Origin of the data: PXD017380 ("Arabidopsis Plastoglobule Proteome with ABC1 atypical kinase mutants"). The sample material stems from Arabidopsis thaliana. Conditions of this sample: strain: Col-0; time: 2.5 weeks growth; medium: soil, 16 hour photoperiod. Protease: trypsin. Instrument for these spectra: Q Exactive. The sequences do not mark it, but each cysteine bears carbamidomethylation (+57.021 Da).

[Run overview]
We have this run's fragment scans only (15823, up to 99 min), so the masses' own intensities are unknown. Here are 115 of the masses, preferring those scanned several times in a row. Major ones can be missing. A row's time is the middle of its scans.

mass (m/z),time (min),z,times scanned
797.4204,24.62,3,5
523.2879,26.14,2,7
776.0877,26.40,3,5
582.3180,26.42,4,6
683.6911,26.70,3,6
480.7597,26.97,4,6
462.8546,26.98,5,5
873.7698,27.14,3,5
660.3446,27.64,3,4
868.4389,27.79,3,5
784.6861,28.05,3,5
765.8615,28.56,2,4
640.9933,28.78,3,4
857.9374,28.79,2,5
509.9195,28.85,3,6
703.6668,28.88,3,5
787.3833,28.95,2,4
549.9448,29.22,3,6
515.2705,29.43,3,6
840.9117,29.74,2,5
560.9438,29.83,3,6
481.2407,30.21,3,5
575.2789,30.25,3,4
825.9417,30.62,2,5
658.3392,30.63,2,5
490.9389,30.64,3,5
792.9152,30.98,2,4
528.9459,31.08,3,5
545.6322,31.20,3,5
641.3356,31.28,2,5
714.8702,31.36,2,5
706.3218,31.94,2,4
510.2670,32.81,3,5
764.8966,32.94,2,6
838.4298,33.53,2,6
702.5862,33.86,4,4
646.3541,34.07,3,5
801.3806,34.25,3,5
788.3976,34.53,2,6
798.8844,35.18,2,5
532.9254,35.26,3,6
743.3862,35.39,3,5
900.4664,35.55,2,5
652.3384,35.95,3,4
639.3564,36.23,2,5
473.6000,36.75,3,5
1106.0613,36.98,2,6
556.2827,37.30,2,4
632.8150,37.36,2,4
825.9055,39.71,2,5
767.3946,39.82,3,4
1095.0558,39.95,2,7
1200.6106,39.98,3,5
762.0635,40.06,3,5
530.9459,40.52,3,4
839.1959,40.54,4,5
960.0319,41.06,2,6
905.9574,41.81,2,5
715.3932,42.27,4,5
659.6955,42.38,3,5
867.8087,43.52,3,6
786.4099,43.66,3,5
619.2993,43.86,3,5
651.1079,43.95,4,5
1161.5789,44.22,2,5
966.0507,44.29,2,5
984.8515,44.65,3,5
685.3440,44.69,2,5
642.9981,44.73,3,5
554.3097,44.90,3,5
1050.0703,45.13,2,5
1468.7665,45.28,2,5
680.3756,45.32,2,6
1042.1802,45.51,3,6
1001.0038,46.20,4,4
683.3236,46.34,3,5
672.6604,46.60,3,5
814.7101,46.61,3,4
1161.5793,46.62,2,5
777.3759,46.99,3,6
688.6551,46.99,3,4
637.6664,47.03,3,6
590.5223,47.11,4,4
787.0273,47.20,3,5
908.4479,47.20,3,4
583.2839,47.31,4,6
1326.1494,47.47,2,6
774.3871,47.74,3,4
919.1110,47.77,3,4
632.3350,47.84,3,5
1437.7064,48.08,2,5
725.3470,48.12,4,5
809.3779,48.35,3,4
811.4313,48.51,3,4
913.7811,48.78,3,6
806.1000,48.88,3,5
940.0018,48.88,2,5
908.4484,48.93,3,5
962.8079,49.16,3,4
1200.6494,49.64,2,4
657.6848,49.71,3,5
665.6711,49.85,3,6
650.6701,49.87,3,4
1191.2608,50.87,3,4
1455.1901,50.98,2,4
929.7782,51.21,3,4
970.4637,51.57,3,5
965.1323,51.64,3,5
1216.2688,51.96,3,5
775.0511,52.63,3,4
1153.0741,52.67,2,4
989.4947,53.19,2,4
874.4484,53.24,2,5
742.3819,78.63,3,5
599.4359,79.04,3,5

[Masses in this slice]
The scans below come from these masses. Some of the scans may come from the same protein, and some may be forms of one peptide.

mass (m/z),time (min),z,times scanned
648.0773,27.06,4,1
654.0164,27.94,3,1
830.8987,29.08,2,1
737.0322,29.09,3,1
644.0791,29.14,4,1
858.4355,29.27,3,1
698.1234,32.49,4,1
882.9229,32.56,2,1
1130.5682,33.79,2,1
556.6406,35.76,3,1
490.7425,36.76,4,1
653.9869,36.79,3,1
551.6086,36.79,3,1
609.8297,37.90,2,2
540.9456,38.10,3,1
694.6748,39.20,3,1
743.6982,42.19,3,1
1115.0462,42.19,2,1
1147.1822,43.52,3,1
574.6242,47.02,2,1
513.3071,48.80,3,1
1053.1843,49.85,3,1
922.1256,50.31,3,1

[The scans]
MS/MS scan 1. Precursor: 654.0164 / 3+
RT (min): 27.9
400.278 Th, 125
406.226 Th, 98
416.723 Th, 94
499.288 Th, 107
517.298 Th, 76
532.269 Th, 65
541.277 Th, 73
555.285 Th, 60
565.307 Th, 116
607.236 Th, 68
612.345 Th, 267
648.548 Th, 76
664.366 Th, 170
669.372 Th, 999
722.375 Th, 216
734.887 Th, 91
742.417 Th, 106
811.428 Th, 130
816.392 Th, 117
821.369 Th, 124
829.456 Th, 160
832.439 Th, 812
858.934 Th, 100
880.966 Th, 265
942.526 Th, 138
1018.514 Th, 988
Peptide: TVKSTPQSIWYGPDRPK, 0.99
Source protein: Chlorophyll a-b binding protein 2.2, chloroplastic (LHCB2.2, Q9S7J7) (or a close relative)
Assigned peaks:
* 406.226 = b8-18^2+
* 416.723 = y7^2+
* 499.288 = b5-18
* 517.298 = b5
* 612.345 = y5
* 669.372 = y6
* 722.375 = y12^2+
* 742.417 = b7
* 811.428 = b8-18
* 829.456 = b8
* 832.439 = y7
* 858.934 = b15^2+
* 942.526 = b9
* 1018.514 = y8

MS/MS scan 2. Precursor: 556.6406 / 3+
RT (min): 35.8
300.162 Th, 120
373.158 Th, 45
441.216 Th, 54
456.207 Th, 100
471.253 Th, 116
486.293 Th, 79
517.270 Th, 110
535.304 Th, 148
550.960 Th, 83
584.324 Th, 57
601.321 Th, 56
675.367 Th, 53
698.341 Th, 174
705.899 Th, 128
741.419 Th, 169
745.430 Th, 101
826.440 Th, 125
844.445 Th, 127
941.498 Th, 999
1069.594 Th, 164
Peptide: WADLIKPGSVDIEPK, 0.99
Source protein: Photosystem I chlorophyll a/b-binding protein 6, chloroplastic (LHCA6, Q8LCQ4)
Assigned peaks:
* 456.207 = int PGSVD
* 471.253 = y9^2+
* 486.293 = y4
* 535.304 = y10^2+
* 550.960 = prec-17^3+
* 601.321 = y5
* 705.899 = y13^2+
* 741.419 = y14^2+
* 826.440 = y8-18
* 844.445 = y8
* 941.498 = y9
* 1069.594 = y10

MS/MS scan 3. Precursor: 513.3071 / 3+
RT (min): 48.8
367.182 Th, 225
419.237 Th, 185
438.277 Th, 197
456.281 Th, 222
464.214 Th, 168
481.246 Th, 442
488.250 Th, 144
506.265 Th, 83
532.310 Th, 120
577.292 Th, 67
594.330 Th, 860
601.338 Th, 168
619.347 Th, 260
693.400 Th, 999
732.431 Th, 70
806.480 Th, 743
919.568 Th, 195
Peptide: SLIAAYLLVLNGYK, 0.90
Source protein: Rhodanese-like domain-containing protein 14, chloroplastic (At4g27700, Q94A65)
Assigned peaks:
* 438.277 = b5-18
* 456.281 = b5
* 464.214 = y4-17
* 481.246 = y4
* 577.292 = y5-17
* 594.330 = y5
* 601.338 = b6-18
* 619.347 = b6
* 693.400 = y6
* 732.431 = b7
* 806.480 = y7
* 919.568 = y8

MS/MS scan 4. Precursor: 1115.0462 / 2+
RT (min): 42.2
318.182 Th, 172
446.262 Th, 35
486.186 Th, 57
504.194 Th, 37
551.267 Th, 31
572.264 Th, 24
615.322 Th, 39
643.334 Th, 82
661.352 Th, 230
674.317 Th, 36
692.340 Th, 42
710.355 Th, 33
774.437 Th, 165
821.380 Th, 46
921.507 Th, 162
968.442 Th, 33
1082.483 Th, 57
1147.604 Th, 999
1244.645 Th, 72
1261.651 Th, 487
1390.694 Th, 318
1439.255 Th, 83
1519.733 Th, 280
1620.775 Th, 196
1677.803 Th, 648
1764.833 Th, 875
Peptide: FGIFSGTEENPEFIQSVEAK, 0.99
Source protein: Rhodanese-like domain-containing protein 14, chloroplastic (At4g27700, Q94A65)
Assigned peaks:
* 318.182 = b3
* 446.262 = y4
* 661.352 = y6
* 692.340 = b7-18
* 710.355 = b7
* 774.437 = y7
* 821.380 = b8-18
* 921.507 = y8
* 968.442 = b9
* 1082.483 = b10
* 1147.604 = y10
* 1261.651 = y11
* 1390.694 = y12
* 1519.733 = y13
* 1620.775 = y14
* 1677.803 = y15
* 1764.833 = y16

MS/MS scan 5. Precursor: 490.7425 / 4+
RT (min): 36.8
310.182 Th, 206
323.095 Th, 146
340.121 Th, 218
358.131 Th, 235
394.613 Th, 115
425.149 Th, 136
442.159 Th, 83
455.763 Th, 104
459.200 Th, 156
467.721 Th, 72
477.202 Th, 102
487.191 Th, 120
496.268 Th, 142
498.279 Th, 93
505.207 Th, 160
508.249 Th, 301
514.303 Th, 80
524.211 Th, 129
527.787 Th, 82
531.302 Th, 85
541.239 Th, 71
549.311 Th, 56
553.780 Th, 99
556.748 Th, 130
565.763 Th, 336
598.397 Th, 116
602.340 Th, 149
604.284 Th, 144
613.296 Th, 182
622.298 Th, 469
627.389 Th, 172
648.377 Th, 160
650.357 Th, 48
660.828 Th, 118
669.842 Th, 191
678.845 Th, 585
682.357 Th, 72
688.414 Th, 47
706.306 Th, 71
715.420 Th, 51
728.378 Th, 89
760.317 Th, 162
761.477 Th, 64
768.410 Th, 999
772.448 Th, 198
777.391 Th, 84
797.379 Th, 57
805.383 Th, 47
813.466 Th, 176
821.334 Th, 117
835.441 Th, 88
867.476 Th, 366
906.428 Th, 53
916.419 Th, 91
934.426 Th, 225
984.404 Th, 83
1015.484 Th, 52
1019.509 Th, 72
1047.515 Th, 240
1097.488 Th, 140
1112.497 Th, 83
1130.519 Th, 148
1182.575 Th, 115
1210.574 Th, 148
Peptide: ENNFVILDVRPEAEYK with an aluminium ion in place of three protons (+23.958 Da); the site is not settled, 0.90
Source protein: Rhodanese-like domain-containing protein 14, chloroplastic (At4g27700, Q94A65)
Assigned peaks:
* 310.182 = y2
* 340.121 = b3-18
* 358.131 = b3
* 487.191 = b4-18
* 505.207 = b4
* 508.249 = y8^2+
* 556.748 = y9-18^2+
* 565.763 = y9^2+
* 604.284 = b5
* 613.296 = y10-18^2+
* 622.298 = y10^2+
* 669.842 = y11-18^2+
* 678.845 = y11^2+
* 728.378 = y12^2+
* 760.317 = y6
* 916.419 = y7
* 1015.484 = y8
* 1112.497 = y9-18
* 1130.519 = y9

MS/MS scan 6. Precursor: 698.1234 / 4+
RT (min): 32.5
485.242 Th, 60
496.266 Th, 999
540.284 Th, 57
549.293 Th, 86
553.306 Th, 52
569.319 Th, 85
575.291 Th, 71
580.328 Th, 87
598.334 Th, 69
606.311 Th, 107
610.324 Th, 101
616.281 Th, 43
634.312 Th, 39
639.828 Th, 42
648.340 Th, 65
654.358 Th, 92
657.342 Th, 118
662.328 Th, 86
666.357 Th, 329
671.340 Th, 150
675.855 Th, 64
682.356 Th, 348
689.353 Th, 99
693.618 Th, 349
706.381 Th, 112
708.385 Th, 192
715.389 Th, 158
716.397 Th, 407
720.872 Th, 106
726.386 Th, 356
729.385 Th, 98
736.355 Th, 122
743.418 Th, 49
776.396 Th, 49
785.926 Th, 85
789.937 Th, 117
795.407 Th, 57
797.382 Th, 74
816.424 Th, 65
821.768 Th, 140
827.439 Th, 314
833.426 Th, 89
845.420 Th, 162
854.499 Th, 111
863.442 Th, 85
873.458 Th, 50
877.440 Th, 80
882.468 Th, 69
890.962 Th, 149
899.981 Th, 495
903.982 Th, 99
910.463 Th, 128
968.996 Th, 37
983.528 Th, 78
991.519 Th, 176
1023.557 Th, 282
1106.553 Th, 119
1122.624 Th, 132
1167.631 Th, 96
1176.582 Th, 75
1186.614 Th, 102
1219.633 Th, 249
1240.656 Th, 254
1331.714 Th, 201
Peptide: EAQRLQKENNFVILDVRPEAEYK, 0.99
Source protein: Rhodanese-like domain-containing protein 14, chloroplastic (At4g27700, Q94A65)
Assigned peaks:
* 485.242 = b4
* 496.266 = y8^2+
* 540.284 = b9-18^2+
* 549.293 = b9^2+
* 580.328 = b5-18
* 598.334 = b5
* 606.311 = b10^2+
* 610.324 = y10^2+
* 671.340 = b11-17^2+
* 693.618 = prec-18^4+
* 708.385 = b6-18
* 716.397 = y12^2+
* 720.872 = b12-17^2+
* 726.386 = b6
* 729.385 = b12^2+
* 736.355 = y6
* 785.926 = b13^2+
* 789.937 = y13^2+
* 827.439 = b21^3+
* 854.499 = b7
* 890.962 = b15-18^2+
* 899.981 = b15^2+
* 903.982 = y15^2+
* 983.528 = b8
* 991.519 = y8
* 1023.557 = y17-18^2+
* 1106.553 = y9
* 1167.631 = b20-17^2+
* 1219.633 = y10
* 1240.656 = b21^2+

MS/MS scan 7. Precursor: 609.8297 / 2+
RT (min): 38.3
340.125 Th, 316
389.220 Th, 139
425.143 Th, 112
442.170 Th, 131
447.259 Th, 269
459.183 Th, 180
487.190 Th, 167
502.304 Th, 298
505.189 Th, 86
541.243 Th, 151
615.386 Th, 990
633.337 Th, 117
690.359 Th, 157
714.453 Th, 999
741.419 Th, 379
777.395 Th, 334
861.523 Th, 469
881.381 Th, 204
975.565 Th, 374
Peptide: ENNFVILDVR, 0.99
Source protein: Rhodanese-like domain-containing protein 14, chloroplastic (At4g27700, Q94A65)
Assigned peaks:
* 340.125 = b3-18
* 389.220 = y3
* 487.190 = b4-18
* 502.304 = y4
* 615.386 = y5
* 714.453 = y6
* 861.523 = y7
* 975.565 = y8

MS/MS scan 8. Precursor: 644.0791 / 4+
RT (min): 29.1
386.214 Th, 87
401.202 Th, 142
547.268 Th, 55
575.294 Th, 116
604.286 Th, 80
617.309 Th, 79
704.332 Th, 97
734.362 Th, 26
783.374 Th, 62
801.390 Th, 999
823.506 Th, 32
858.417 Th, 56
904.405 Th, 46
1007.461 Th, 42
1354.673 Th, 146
Peptide: IIVACSSAGTMKPTQNLPEGQQSR, 0.60
Source protein: Rhodanese-like domain-containing protein 14, chloroplastic (At4g27700, Q94A65), if the peptide is right
Assigned peaks:
* 401.202 = y7^2+
* 575.294 = y5
* 704.332 = y6
* 783.374 = y7-18
* 801.390 = y7
* 1354.673 = y12

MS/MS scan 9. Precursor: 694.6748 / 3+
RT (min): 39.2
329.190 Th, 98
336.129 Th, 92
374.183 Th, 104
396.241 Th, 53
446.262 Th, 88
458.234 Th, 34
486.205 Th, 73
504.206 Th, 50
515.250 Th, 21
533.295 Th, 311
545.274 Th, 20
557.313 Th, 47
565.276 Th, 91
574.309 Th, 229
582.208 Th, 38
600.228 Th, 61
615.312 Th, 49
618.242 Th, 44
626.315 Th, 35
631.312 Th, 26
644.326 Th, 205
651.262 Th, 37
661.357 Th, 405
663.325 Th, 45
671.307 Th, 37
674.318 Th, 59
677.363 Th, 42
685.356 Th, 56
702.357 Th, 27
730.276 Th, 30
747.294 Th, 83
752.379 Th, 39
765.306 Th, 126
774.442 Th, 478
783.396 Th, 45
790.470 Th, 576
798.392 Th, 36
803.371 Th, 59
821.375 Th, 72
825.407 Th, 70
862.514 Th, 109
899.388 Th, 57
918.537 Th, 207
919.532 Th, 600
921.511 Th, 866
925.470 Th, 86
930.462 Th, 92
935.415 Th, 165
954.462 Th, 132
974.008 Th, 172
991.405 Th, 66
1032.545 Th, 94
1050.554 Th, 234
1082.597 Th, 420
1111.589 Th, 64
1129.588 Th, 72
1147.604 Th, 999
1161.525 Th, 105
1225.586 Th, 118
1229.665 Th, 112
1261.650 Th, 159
Against scan 4, the neutral mass is about 147.08 Da lighter. Recurring here: scan 4's y4, y6, y7, y8, y10 and y11. Moved by the same mass: scan 4's b9 to 821.375 (b8 here), b10 to 935.415 (b9 here).
Peptide: GIFSGTEENPEFIQSVEAK, 0.90
Source protein: Rhodanese-like domain-containing protein 14, chloroplastic (At4g27700, Q94A65)
Assigned peaks:
* 329.190 = y3-18
* 446.262 = y4
* 533.295 = y5
* 545.274 = b6-18
* 574.309 = y10^2+
* 644.326 = y6-17
* 661.357 = y6
* 674.318 = b7-18
* 774.442 = y7
* 803.371 = b8-18
* 821.375 = b8
* 921.511 = y8
* 935.415 = b9
* 1032.545 = y9-18
* 1050.554 = y9
* 1129.588 = y10-18
* 1147.604 = y10
* 1161.525 = b11
* 1261.650 = y11

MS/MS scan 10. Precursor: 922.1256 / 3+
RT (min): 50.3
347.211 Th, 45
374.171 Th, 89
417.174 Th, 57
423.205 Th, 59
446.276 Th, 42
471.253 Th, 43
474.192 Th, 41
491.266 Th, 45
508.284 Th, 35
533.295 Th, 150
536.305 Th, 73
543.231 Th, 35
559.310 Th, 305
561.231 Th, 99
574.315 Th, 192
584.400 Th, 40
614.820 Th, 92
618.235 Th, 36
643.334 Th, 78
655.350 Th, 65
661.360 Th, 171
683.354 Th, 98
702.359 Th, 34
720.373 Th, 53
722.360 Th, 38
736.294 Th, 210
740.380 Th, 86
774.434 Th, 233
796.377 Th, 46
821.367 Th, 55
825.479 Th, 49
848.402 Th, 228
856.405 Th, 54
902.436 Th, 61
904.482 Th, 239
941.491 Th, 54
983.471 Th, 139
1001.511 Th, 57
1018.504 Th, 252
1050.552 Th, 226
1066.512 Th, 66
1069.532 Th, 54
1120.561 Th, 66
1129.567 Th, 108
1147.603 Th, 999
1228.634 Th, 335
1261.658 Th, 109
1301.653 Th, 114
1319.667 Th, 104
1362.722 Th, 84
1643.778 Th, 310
Relative to scan 4, this peptide measures about 535.28 Da heavier. Recurring here: that scan's y6, y7, y10 and y11.
Peptide: LGFAFFGIFSGTEENPEFIQSVEAK, 0.90
Source protein: Rhodanese-like domain-containing protein 14, chloroplastic (At4g27700, Q94A65)
Assigned peaks:
* 374.171 = int PEF
* 423.205 = int GFAF
* 533.295 = y5
* 643.334 = y6-18
* 661.360 = y6
* 683.354 = b6
* 722.360 = b7-18
* 740.380 = b7
* 774.434 = y7
* 904.482 = y8-17
* 1050.552 = y9
* 1069.532 = b10-18
* 1129.567 = y10-18
* 1147.603 = y10
* 1261.658 = y11

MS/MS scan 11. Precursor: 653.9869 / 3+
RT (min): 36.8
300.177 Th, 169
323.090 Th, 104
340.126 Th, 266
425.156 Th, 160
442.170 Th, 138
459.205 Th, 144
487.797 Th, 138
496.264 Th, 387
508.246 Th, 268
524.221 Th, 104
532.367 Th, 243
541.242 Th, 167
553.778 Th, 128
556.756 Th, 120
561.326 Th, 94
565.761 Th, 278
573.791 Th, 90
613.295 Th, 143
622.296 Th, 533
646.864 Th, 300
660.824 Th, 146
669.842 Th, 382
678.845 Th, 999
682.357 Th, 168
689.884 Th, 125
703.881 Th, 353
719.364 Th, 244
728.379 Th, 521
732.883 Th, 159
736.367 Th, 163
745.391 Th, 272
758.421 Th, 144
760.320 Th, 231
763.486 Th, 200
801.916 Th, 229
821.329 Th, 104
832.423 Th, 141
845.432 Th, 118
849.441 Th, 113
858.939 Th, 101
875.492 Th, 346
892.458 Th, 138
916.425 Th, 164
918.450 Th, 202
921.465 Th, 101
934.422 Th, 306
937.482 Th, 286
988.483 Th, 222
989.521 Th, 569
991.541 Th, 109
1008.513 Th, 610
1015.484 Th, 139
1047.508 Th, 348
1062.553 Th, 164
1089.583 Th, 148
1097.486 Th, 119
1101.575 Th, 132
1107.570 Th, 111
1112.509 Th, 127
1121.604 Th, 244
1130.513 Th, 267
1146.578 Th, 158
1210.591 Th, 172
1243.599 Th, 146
Same neutral mass as scan 5, at another charge and at about the same time. Shared peaks include scan 5's y7, y8, y8^2+, y9, y9^2+, y10^2+, y11^2+ and y12^2+.
Peptide: ENNFVILDVRPEAEYK plus an aluminium ion in place of three protons (+23.958 Da), site not determined, 0.90
Source protein: Rhodanese-like domain-containing protein 14, chloroplastic (At4g27700, Q94A65)
Assigned peaks:
* 340.126 = b3-18
* 508.246 = y8^2+
* 556.756 = y9-18^2+
* 565.761 = y9^2+
* 613.295 = y10-18^2+
* 622.296 = y10^2+
* 669.842 = y11-18^2+
* 678.845 = y11^2+
* 728.379 = y12^2+
* 760.320 = y6
* 801.916 = y13^2+
* 858.939 = y14^2+
* 916.425 = y7
* 1015.484 = y8
* 1112.509 = y9-18
* 1130.513 = y9
* 1243.599 = y10

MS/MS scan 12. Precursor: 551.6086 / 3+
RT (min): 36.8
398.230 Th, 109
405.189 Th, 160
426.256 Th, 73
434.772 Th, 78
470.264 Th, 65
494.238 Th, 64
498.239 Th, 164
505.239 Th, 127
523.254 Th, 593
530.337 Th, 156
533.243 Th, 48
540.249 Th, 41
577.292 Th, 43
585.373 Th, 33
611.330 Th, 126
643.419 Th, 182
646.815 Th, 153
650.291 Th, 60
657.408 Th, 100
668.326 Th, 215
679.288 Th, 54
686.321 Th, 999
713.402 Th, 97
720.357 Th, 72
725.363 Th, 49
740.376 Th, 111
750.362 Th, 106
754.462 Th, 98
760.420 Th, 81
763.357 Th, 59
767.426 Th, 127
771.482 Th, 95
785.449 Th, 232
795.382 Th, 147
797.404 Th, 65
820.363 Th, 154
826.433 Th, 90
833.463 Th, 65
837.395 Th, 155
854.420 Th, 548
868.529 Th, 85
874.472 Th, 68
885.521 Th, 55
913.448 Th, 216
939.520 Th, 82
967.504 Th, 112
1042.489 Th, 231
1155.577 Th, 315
Peptide: NVFHLEGGIYTW[Dioxidation]GK, 0.85
Source protein: Rhodanese-like domain-containing protein 14, chloroplastic (At4g27700, Q94A65)
Assigned peaks:
* 505.239 = y4-18
* 523.254 = y4
* 611.330 = b5
* 646.815 = y11^2+
* 686.321 = y5
* 720.357 = y12^2+
* 740.376 = b6
* 797.404 = b7
* 837.395 = b8-17
* 854.420 = b8
* 913.448 = y8
* 967.504 = b9
* 1042.489 = y9
* 1155.577 = y10

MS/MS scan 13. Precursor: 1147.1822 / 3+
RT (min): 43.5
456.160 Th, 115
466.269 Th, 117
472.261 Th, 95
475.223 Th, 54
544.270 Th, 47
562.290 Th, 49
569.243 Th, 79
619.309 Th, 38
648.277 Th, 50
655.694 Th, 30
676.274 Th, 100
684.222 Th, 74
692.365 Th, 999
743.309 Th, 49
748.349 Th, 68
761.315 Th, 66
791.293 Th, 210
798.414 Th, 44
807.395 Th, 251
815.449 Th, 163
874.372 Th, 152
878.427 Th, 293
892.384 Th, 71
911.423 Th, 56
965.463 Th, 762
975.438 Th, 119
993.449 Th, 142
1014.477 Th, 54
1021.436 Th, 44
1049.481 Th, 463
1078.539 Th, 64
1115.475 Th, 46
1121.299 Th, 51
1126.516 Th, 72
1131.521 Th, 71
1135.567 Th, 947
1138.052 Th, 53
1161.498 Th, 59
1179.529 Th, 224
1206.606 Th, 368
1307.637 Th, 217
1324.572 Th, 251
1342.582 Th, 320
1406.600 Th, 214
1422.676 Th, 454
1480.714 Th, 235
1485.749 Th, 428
Peptide: SENTPSYLTGEYPGDYGWDTAGLSADPETFAK, 0.90
Source protein: Chlorophyll a-b binding protein 2.2, chloroplastic (LHCB2.2, Q9S7J7) (or a close relative)
Assigned peaks:
* 466.269 = y4
* 475.223 = int PETF
* 562.290 = int PSYLT
* 619.309 = int PSYLTG
* 676.274 = int PGDYGW
* 692.365 = y6
* 761.315 = b7-18
* 807.395 = y7
* 878.427 = y8
* 965.463 = y9
* 975.438 = b9-18
* 993.449 = b9
* 1049.481 = y20^2+
* 1078.539 = y10
* 1135.567 = y11
* 1161.498 = b11-18
* 1179.529 = b11
* 1206.606 = y12
* 1307.637 = y13
* 1324.572 = b12-18
* 1342.582 = b12
* 1422.676 = y14

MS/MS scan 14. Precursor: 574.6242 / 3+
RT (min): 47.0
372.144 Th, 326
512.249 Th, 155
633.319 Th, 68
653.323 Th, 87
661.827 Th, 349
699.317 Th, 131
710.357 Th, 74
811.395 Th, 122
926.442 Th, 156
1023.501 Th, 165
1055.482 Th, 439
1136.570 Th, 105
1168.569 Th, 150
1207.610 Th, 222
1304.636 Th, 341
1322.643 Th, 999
Peptide: GPIENLFDHIADPVAN, 0.35 / GPIENLFDHLADPVAN, 0.35
Source protein: Chlorophyll a-b binding protein 2.2, chloroplastic (LHCB2.2, Q9S7J7) (or a close relative), if the peptide is right
Assigned peaks, taking the likeliest candidate:
* 512.249 = b9^2+
* 661.827 = b12^2+
* 710.357 = b13^2+
* 1023.501 = b9
* 1136.570 = b10
* 1207.610 = b11
* 1304.636 = b12-18
* 1322.643 = b12

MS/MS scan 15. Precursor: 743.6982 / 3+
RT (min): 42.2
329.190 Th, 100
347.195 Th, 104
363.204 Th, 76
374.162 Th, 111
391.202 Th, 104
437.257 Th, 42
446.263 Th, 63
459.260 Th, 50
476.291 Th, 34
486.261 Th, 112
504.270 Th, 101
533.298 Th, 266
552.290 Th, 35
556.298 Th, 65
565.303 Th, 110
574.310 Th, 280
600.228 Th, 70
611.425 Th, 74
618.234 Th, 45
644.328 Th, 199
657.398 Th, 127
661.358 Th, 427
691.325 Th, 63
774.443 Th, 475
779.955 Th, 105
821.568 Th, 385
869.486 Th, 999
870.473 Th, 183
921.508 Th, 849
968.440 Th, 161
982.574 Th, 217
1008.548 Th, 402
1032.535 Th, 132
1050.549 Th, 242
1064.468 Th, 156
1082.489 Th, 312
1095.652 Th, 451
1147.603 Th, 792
The same neutral mass as scan 4, at another charge and at about the same time. Recurring here: scan 4's b9, b10, y4, y6, y7, y8 and y10.
Peptide: FGIFSGTEENPEFIQSVEAK, 0.99
Source protein: Rhodanese-like domain-containing protein 14, chloroplastic (At4g27700, Q94A65)
Assigned peaks:
* 329.190 = y3-18
* 347.195 = y3
* 446.263 = y4
* 533.298 = y5
* 552.290 = b5
* 565.303 = y10-18^2+
* 574.310 = y10^2+
* 644.328 = y6-17
* 661.358 = y6
* 774.443 = y7
* 921.508 = y8
* 968.440 = b9
* 1032.535 = y9-18
* 1050.549 = y9
* 1064.468 = b10-18
* 1082.489 = b10
* 1147.603 = y10

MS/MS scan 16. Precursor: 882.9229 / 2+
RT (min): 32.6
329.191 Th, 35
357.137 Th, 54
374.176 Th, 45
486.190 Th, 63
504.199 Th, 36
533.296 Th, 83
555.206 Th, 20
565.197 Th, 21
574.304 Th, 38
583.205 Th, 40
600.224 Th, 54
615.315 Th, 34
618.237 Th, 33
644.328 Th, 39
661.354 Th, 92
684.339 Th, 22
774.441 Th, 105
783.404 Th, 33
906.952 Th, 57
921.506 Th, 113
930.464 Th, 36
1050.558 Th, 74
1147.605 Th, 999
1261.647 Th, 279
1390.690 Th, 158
Relative to scan 9, this peptide measures about 317.17 Da lighter. Shared peaks include that scan's y5, y6, y7, y8, y9, y10, y10^2+ and y11. Shifted by that mass: scan 9's b8 to 504.199 (b5 here), b9 to 618.237 (b6 here).
Peptide: SGTEENPEFIQSVEAK, 0.99
Source protein: Rhodanese-like domain-containing protein 14, chloroplastic (At4g27700, Q94A65)
Assigned peaks:
* 357.137 = b4-18
* 486.190 = b5-18
* 504.199 = b5
* 533.296 = y5
* 574.304 = y10^2+
* 600.224 = b6-18
* 615.315 = int PEFIQ
* 618.237 = b6
* 644.328 = y6-17
* 661.354 = y6
* 774.441 = y7
* 921.506 = y8
* 1050.558 = y9
* 1147.605 = y10
* 1261.647 = y11
* 1390.690 = y12

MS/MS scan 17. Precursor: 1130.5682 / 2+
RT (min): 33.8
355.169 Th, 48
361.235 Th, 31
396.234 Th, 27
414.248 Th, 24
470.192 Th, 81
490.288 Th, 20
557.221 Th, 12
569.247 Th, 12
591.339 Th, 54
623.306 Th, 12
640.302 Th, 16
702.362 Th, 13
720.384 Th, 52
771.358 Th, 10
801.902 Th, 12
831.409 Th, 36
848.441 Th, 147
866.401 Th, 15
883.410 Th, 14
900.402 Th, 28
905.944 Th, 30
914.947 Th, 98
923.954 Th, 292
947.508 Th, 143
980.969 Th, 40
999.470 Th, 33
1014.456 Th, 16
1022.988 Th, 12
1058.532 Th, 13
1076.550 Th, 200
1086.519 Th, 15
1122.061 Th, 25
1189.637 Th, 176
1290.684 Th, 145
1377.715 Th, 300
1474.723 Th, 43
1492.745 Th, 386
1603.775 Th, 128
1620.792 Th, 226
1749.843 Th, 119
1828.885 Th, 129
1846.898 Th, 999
Peptide: VVTNPEQDSTLEVQETETLK, 0.98
Source protein: NAD(P)H-quinone oxidoreductase subunit M, chloroplastic (ndhM, Q2V2S7)
Assigned peaks:
* 470.192 = int PEQD
* 490.288 = y4
* 557.221 = int PEQDS
* 591.339 = y5
* 623.306 = b6-17
* 720.384 = y6
* 801.902 = y14-18^2+
* 831.409 = y7-17
* 848.441 = y7
* 914.947 = y16-18^2+
* 923.954 = y16^2+
* 947.508 = y8
* 980.969 = y17^2+
* 1022.988 = y18-17^2+
* 1058.532 = y9-18
* 1076.550 = y9
* 1122.061 = prec-17^2+
* 1189.637 = y10
* 1290.684 = y11
* 1377.715 = y12
* 1474.723 = y13-18
* 1492.745 = y13
* 1603.775 = y14-17
* 1620.792 = y14
* 1749.843 = y15
* 1828.885 = y16-18
* 1846.898 = y16

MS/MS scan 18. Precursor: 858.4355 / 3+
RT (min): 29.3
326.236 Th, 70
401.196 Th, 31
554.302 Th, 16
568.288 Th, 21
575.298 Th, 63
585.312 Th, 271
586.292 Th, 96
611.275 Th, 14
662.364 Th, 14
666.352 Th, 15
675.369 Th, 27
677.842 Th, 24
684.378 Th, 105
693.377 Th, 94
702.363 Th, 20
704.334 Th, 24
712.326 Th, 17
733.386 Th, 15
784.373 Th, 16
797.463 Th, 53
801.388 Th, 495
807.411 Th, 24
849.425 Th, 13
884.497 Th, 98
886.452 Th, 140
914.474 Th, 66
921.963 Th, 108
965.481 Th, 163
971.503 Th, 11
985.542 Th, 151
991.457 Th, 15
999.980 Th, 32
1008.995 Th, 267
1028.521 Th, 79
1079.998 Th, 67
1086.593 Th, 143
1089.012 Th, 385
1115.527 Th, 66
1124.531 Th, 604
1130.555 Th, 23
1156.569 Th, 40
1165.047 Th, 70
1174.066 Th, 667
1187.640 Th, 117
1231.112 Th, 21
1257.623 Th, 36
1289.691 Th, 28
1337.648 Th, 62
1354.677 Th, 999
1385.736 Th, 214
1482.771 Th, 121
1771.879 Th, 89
Peptide: IIVACSSAGTMKPTQNLPEGQQSR, 0.99
Source protein: Rhodanese-like domain-containing protein 14, chloroplastic (At4g27700, Q94A65)
Assigned peaks:
* 401.196 = y7^2+
* 575.298 = y5
* 677.842 = y12^2+
* 704.334 = y6
* 801.388 = y7
* 807.411 = y14^2+
* 849.425 = y15-17^2+
* 886.452 = y16^2+
* 914.474 = y8
* 921.963 = y17^2+
* 965.481 = y18^2+
* 1008.995 = y19^2+
* 1028.521 = y9
* 1079.998 = y20-18^2+
* 1089.012 = y20^2+
* 1115.527 = y21-18^2+
* 1124.531 = y21^2+
* 1156.569 = y10
* 1174.066 = y22^2+
* 1257.623 = y11
* 1337.648 = y12-17
* 1354.677 = y12
* 1482.771 = y13
* 1771.879 = y16

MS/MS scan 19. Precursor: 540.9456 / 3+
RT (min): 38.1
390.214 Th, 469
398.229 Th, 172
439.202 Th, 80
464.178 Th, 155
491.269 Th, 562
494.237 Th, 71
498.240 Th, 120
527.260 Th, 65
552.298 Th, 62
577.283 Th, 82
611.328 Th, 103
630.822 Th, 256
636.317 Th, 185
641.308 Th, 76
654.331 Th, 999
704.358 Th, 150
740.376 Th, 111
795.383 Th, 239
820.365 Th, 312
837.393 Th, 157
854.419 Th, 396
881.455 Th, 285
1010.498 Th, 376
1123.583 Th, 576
Relative to scan 12, the neutral mass is about 31.99 Da lighter. Recurring here: that scan's b5, b6 and b8. Shifted by that mass: scan 12's y4 to 491.269, y5 to 654.331, y8 to 881.455, y9 to 1010.498, y10 to 1123.583.
Peptide: NVFHLEGGIYTWGK, 0.99
Source protein: Rhodanese-like domain-containing protein 14, chloroplastic (At4g27700, Q94A65)
Assigned peaks:
* 390.214 = y3
* 491.269 = y4
* 498.240 = b4
* 527.260 = int FHLE
* 611.328 = b5
* 630.822 = y11^2+
* 636.317 = y5-18
* 654.331 = y5
* 704.358 = y12^2+
* 740.376 = b6
* 837.393 = b8-17
* 854.419 = b8
* 881.455 = y8
* 1010.498 = y9
* 1123.583 = y10

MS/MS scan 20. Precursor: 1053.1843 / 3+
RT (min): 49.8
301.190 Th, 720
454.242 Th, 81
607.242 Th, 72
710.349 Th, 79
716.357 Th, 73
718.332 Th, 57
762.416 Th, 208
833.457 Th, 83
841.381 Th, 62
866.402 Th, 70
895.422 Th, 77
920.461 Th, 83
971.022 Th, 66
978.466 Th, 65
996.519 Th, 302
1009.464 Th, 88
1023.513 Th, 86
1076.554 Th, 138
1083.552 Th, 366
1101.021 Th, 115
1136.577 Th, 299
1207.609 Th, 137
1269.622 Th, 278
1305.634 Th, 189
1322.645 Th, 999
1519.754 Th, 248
Peptide: GPIENLFDHLADPVANNAWSYATNFVPGK, 0.90
Source protein: Chlorophyll a-b binding protein 2.2, chloroplastic (LHCB2.2, Q9S7J7)
Assigned peaks:
* 301.190 = y3
* 710.349 = b13^2+
* 762.416 = y7
* 833.457 = y8
* 996.519 = y9
* 1083.552 = y10
* 1136.577 = b10
* 1207.609 = b11
* 1269.622 = y11
* 1305.634 = b12-17
* 1322.645 = b12

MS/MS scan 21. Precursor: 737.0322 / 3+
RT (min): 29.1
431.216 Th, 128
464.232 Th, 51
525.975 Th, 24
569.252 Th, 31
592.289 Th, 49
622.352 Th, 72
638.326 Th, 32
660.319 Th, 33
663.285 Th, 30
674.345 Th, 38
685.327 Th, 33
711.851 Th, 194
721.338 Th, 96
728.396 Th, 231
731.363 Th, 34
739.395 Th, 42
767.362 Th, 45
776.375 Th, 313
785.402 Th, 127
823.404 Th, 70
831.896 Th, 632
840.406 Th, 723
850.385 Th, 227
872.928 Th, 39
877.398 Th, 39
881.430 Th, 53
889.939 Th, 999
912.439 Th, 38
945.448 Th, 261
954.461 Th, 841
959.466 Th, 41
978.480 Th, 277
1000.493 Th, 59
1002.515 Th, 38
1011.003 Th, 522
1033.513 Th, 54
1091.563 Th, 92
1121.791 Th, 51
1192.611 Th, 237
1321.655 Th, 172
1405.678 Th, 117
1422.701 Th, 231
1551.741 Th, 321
Peptide: STLEVQETETLKEEQSTEK, 0.99
Source protein: NAD(P)H-quinone oxidoreductase subunit M, chloroplastic (ndhM, Q2V2S7)
Assigned peaks:
* 431.216 = b4
* 464.232 = y4
* 592.289 = y5
* 711.851 = y12^2+
* 721.338 = y6
* 731.363 = prec-17^3+
* 767.362 = y13-18^2+
* 776.375 = y13^2+
* 831.896 = y14-17^2+
* 840.406 = y14^2+
* 850.385 = y7
* 881.430 = y15-17^2+
* 889.939 = y15^2+
* 945.448 = y16-18^2+
* 954.461 = y16^2+
* 978.480 = y8
* 1011.003 = y17^2+
* 1091.563 = y9
* 1192.611 = y10
* 1321.655 = y11
* 1405.678 = y12-17
* 1422.701 = y12
* 1551.741 = y13

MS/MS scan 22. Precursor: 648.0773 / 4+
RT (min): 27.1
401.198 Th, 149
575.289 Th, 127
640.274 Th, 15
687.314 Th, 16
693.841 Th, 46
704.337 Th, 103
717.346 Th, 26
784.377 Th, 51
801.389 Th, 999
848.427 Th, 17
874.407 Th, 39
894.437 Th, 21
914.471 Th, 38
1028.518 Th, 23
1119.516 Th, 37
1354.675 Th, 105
Compared with scan 18, the neutral mass is about 16.00 Da heavier. Recurring here: that scan's y5, y6, y7, y7^2+, y8, y9 and y12. Moved by the same mass, divided by the ion's charge: that scan's y16^2+ to 894.437.
Peptide: IIVACSSAGTM[Oxidation]KPTQNLPEGQQSR, 0.90
Source protein: Rhodanese-like domain-containing protein 14, chloroplastic (At4g27700, Q94A65)
Assigned peaks:
* 401.198 = y7^2+
* 575.289 = y5
* 687.314 = y6-17
* 704.337 = y6
* 801.389 = y7
* 894.437 = y16^2+
* 914.471 = y8
* 1028.518 = y9
* 1354.675 = y12

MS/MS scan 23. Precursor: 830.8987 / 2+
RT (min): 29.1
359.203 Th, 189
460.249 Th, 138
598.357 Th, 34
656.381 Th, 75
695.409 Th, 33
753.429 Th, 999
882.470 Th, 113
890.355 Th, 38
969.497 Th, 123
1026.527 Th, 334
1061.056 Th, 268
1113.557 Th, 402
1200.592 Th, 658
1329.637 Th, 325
Peptide: SLMESSGSEPPVTPSR, 0.99
Source protein: Protein LIGHT-DEPENDENT SHORT HYPOCOTYLS 10 (LSH10, Q9S7R3)
Assigned peaks:
* 359.203 = y3
* 460.249 = y4
* 656.381 = y6
* 753.429 = y7
* 882.470 = y8
* 890.355 = b9-18
* 969.497 = y9
* 1026.527 = y10
* 1113.557 = y11
* 1200.592 = y12
* 1329.637 = y13

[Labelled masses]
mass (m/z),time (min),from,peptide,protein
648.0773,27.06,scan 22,IIVACSSAGTM[Oxidation]KPTQNLPEGQQSR,At4g27700
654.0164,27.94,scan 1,TVKSTPQSIWYGPDRPK,LHCB2.2 (or a close relative)
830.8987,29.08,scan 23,SLMESSGSEPPVTPSR,LSH10
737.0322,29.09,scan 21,STLEVQETETLKEEQSTEK,ndhM
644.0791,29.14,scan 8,IIVACSSAGTMKPTQNLPEGQQSR (uncertain),"At4g27700, if the peptide is right"
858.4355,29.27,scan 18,IIVACSSAGTMKPTQNLPEGQQSR,At4g27700
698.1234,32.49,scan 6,EAQRLQKENNFVILDVRPEAEYK,At4g27700
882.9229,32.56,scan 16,SGTEENPEFIQSVEAK,At4g27700
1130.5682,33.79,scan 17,VVTNPEQDSTLEVQETETLK,ndhM
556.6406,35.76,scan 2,WADLIKPGSVDIEPK,LHCA6
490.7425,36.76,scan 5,ENNFVILDVRPEAEYK with an aluminium ion in place of three protons (+23.958 Da) (unlocalised),At4g27700
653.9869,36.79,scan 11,"ENNFVILDVRPEAEYK, carrying an aluminium ion in place of three protons (+23.958 Da) at an undetermined site",At4g27700
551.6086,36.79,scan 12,NVFHLEGGIYTW[Dioxidation]GK,At4g27700
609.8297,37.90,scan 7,ENNFVILDVR,At4g27700
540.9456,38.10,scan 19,NVFHLEGGIYTWGK,At4g27700
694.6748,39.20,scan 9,GIFSGTEENPEFIQSVEAK,At4g27700
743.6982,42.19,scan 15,FGIFSGTEENPEFIQSVEAK,At4g27700
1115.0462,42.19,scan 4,FGIFSGTEENPEFIQSVEAK,At4g27700
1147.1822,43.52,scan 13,SENTPSYLTGEYPGDYGWDTAGLSADPETFAK,LHCB2.2 (or a close relative)
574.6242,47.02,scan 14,GPIENLFDHIADPVAN (only a guess),"LHCB2.2 (or a close relative), if the peptide is right"
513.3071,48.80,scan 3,SLIAAYLLVLNGYK,At4g27700
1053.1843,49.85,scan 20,GPIENLFDHLADPVANNAWSYATNFVPGK,LHCB2.2
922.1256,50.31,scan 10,LGFAFFGIFSGTEENPEFIQSVEAK,At4g27700

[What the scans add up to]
- Scans 1, 13 and 20: 3 peptides of Chlorophyll a-b binding protein 2.2, chloroplastic (LHCB2.2, Q9S7J7). These scans cover residues 40-56, 62-93 and 237-265 of its 265 residues. 2 of the peptides could also come from a close relative. Scan 14 may belong here too.
- Scans 3, 4, 5, 6, 7, 9, 10, 11, 12, 15, 16, 18, 19 and 22: 10 peptides of Rhodanese-like domain-containing protein 14, chloroplastic (At4g27700, Q94A65). These scans cover residues 81-103, 131-155 and 162-213 of its 224 residues. Scan 8 may belong here too.
- Scans 17 and 21: 2 peptides of NAD(P)H-quinone oxidoreductase subunit M, chloroplastic (ndhM, Q2V2S7). These scans cover residues 34-60 of its 217 residues.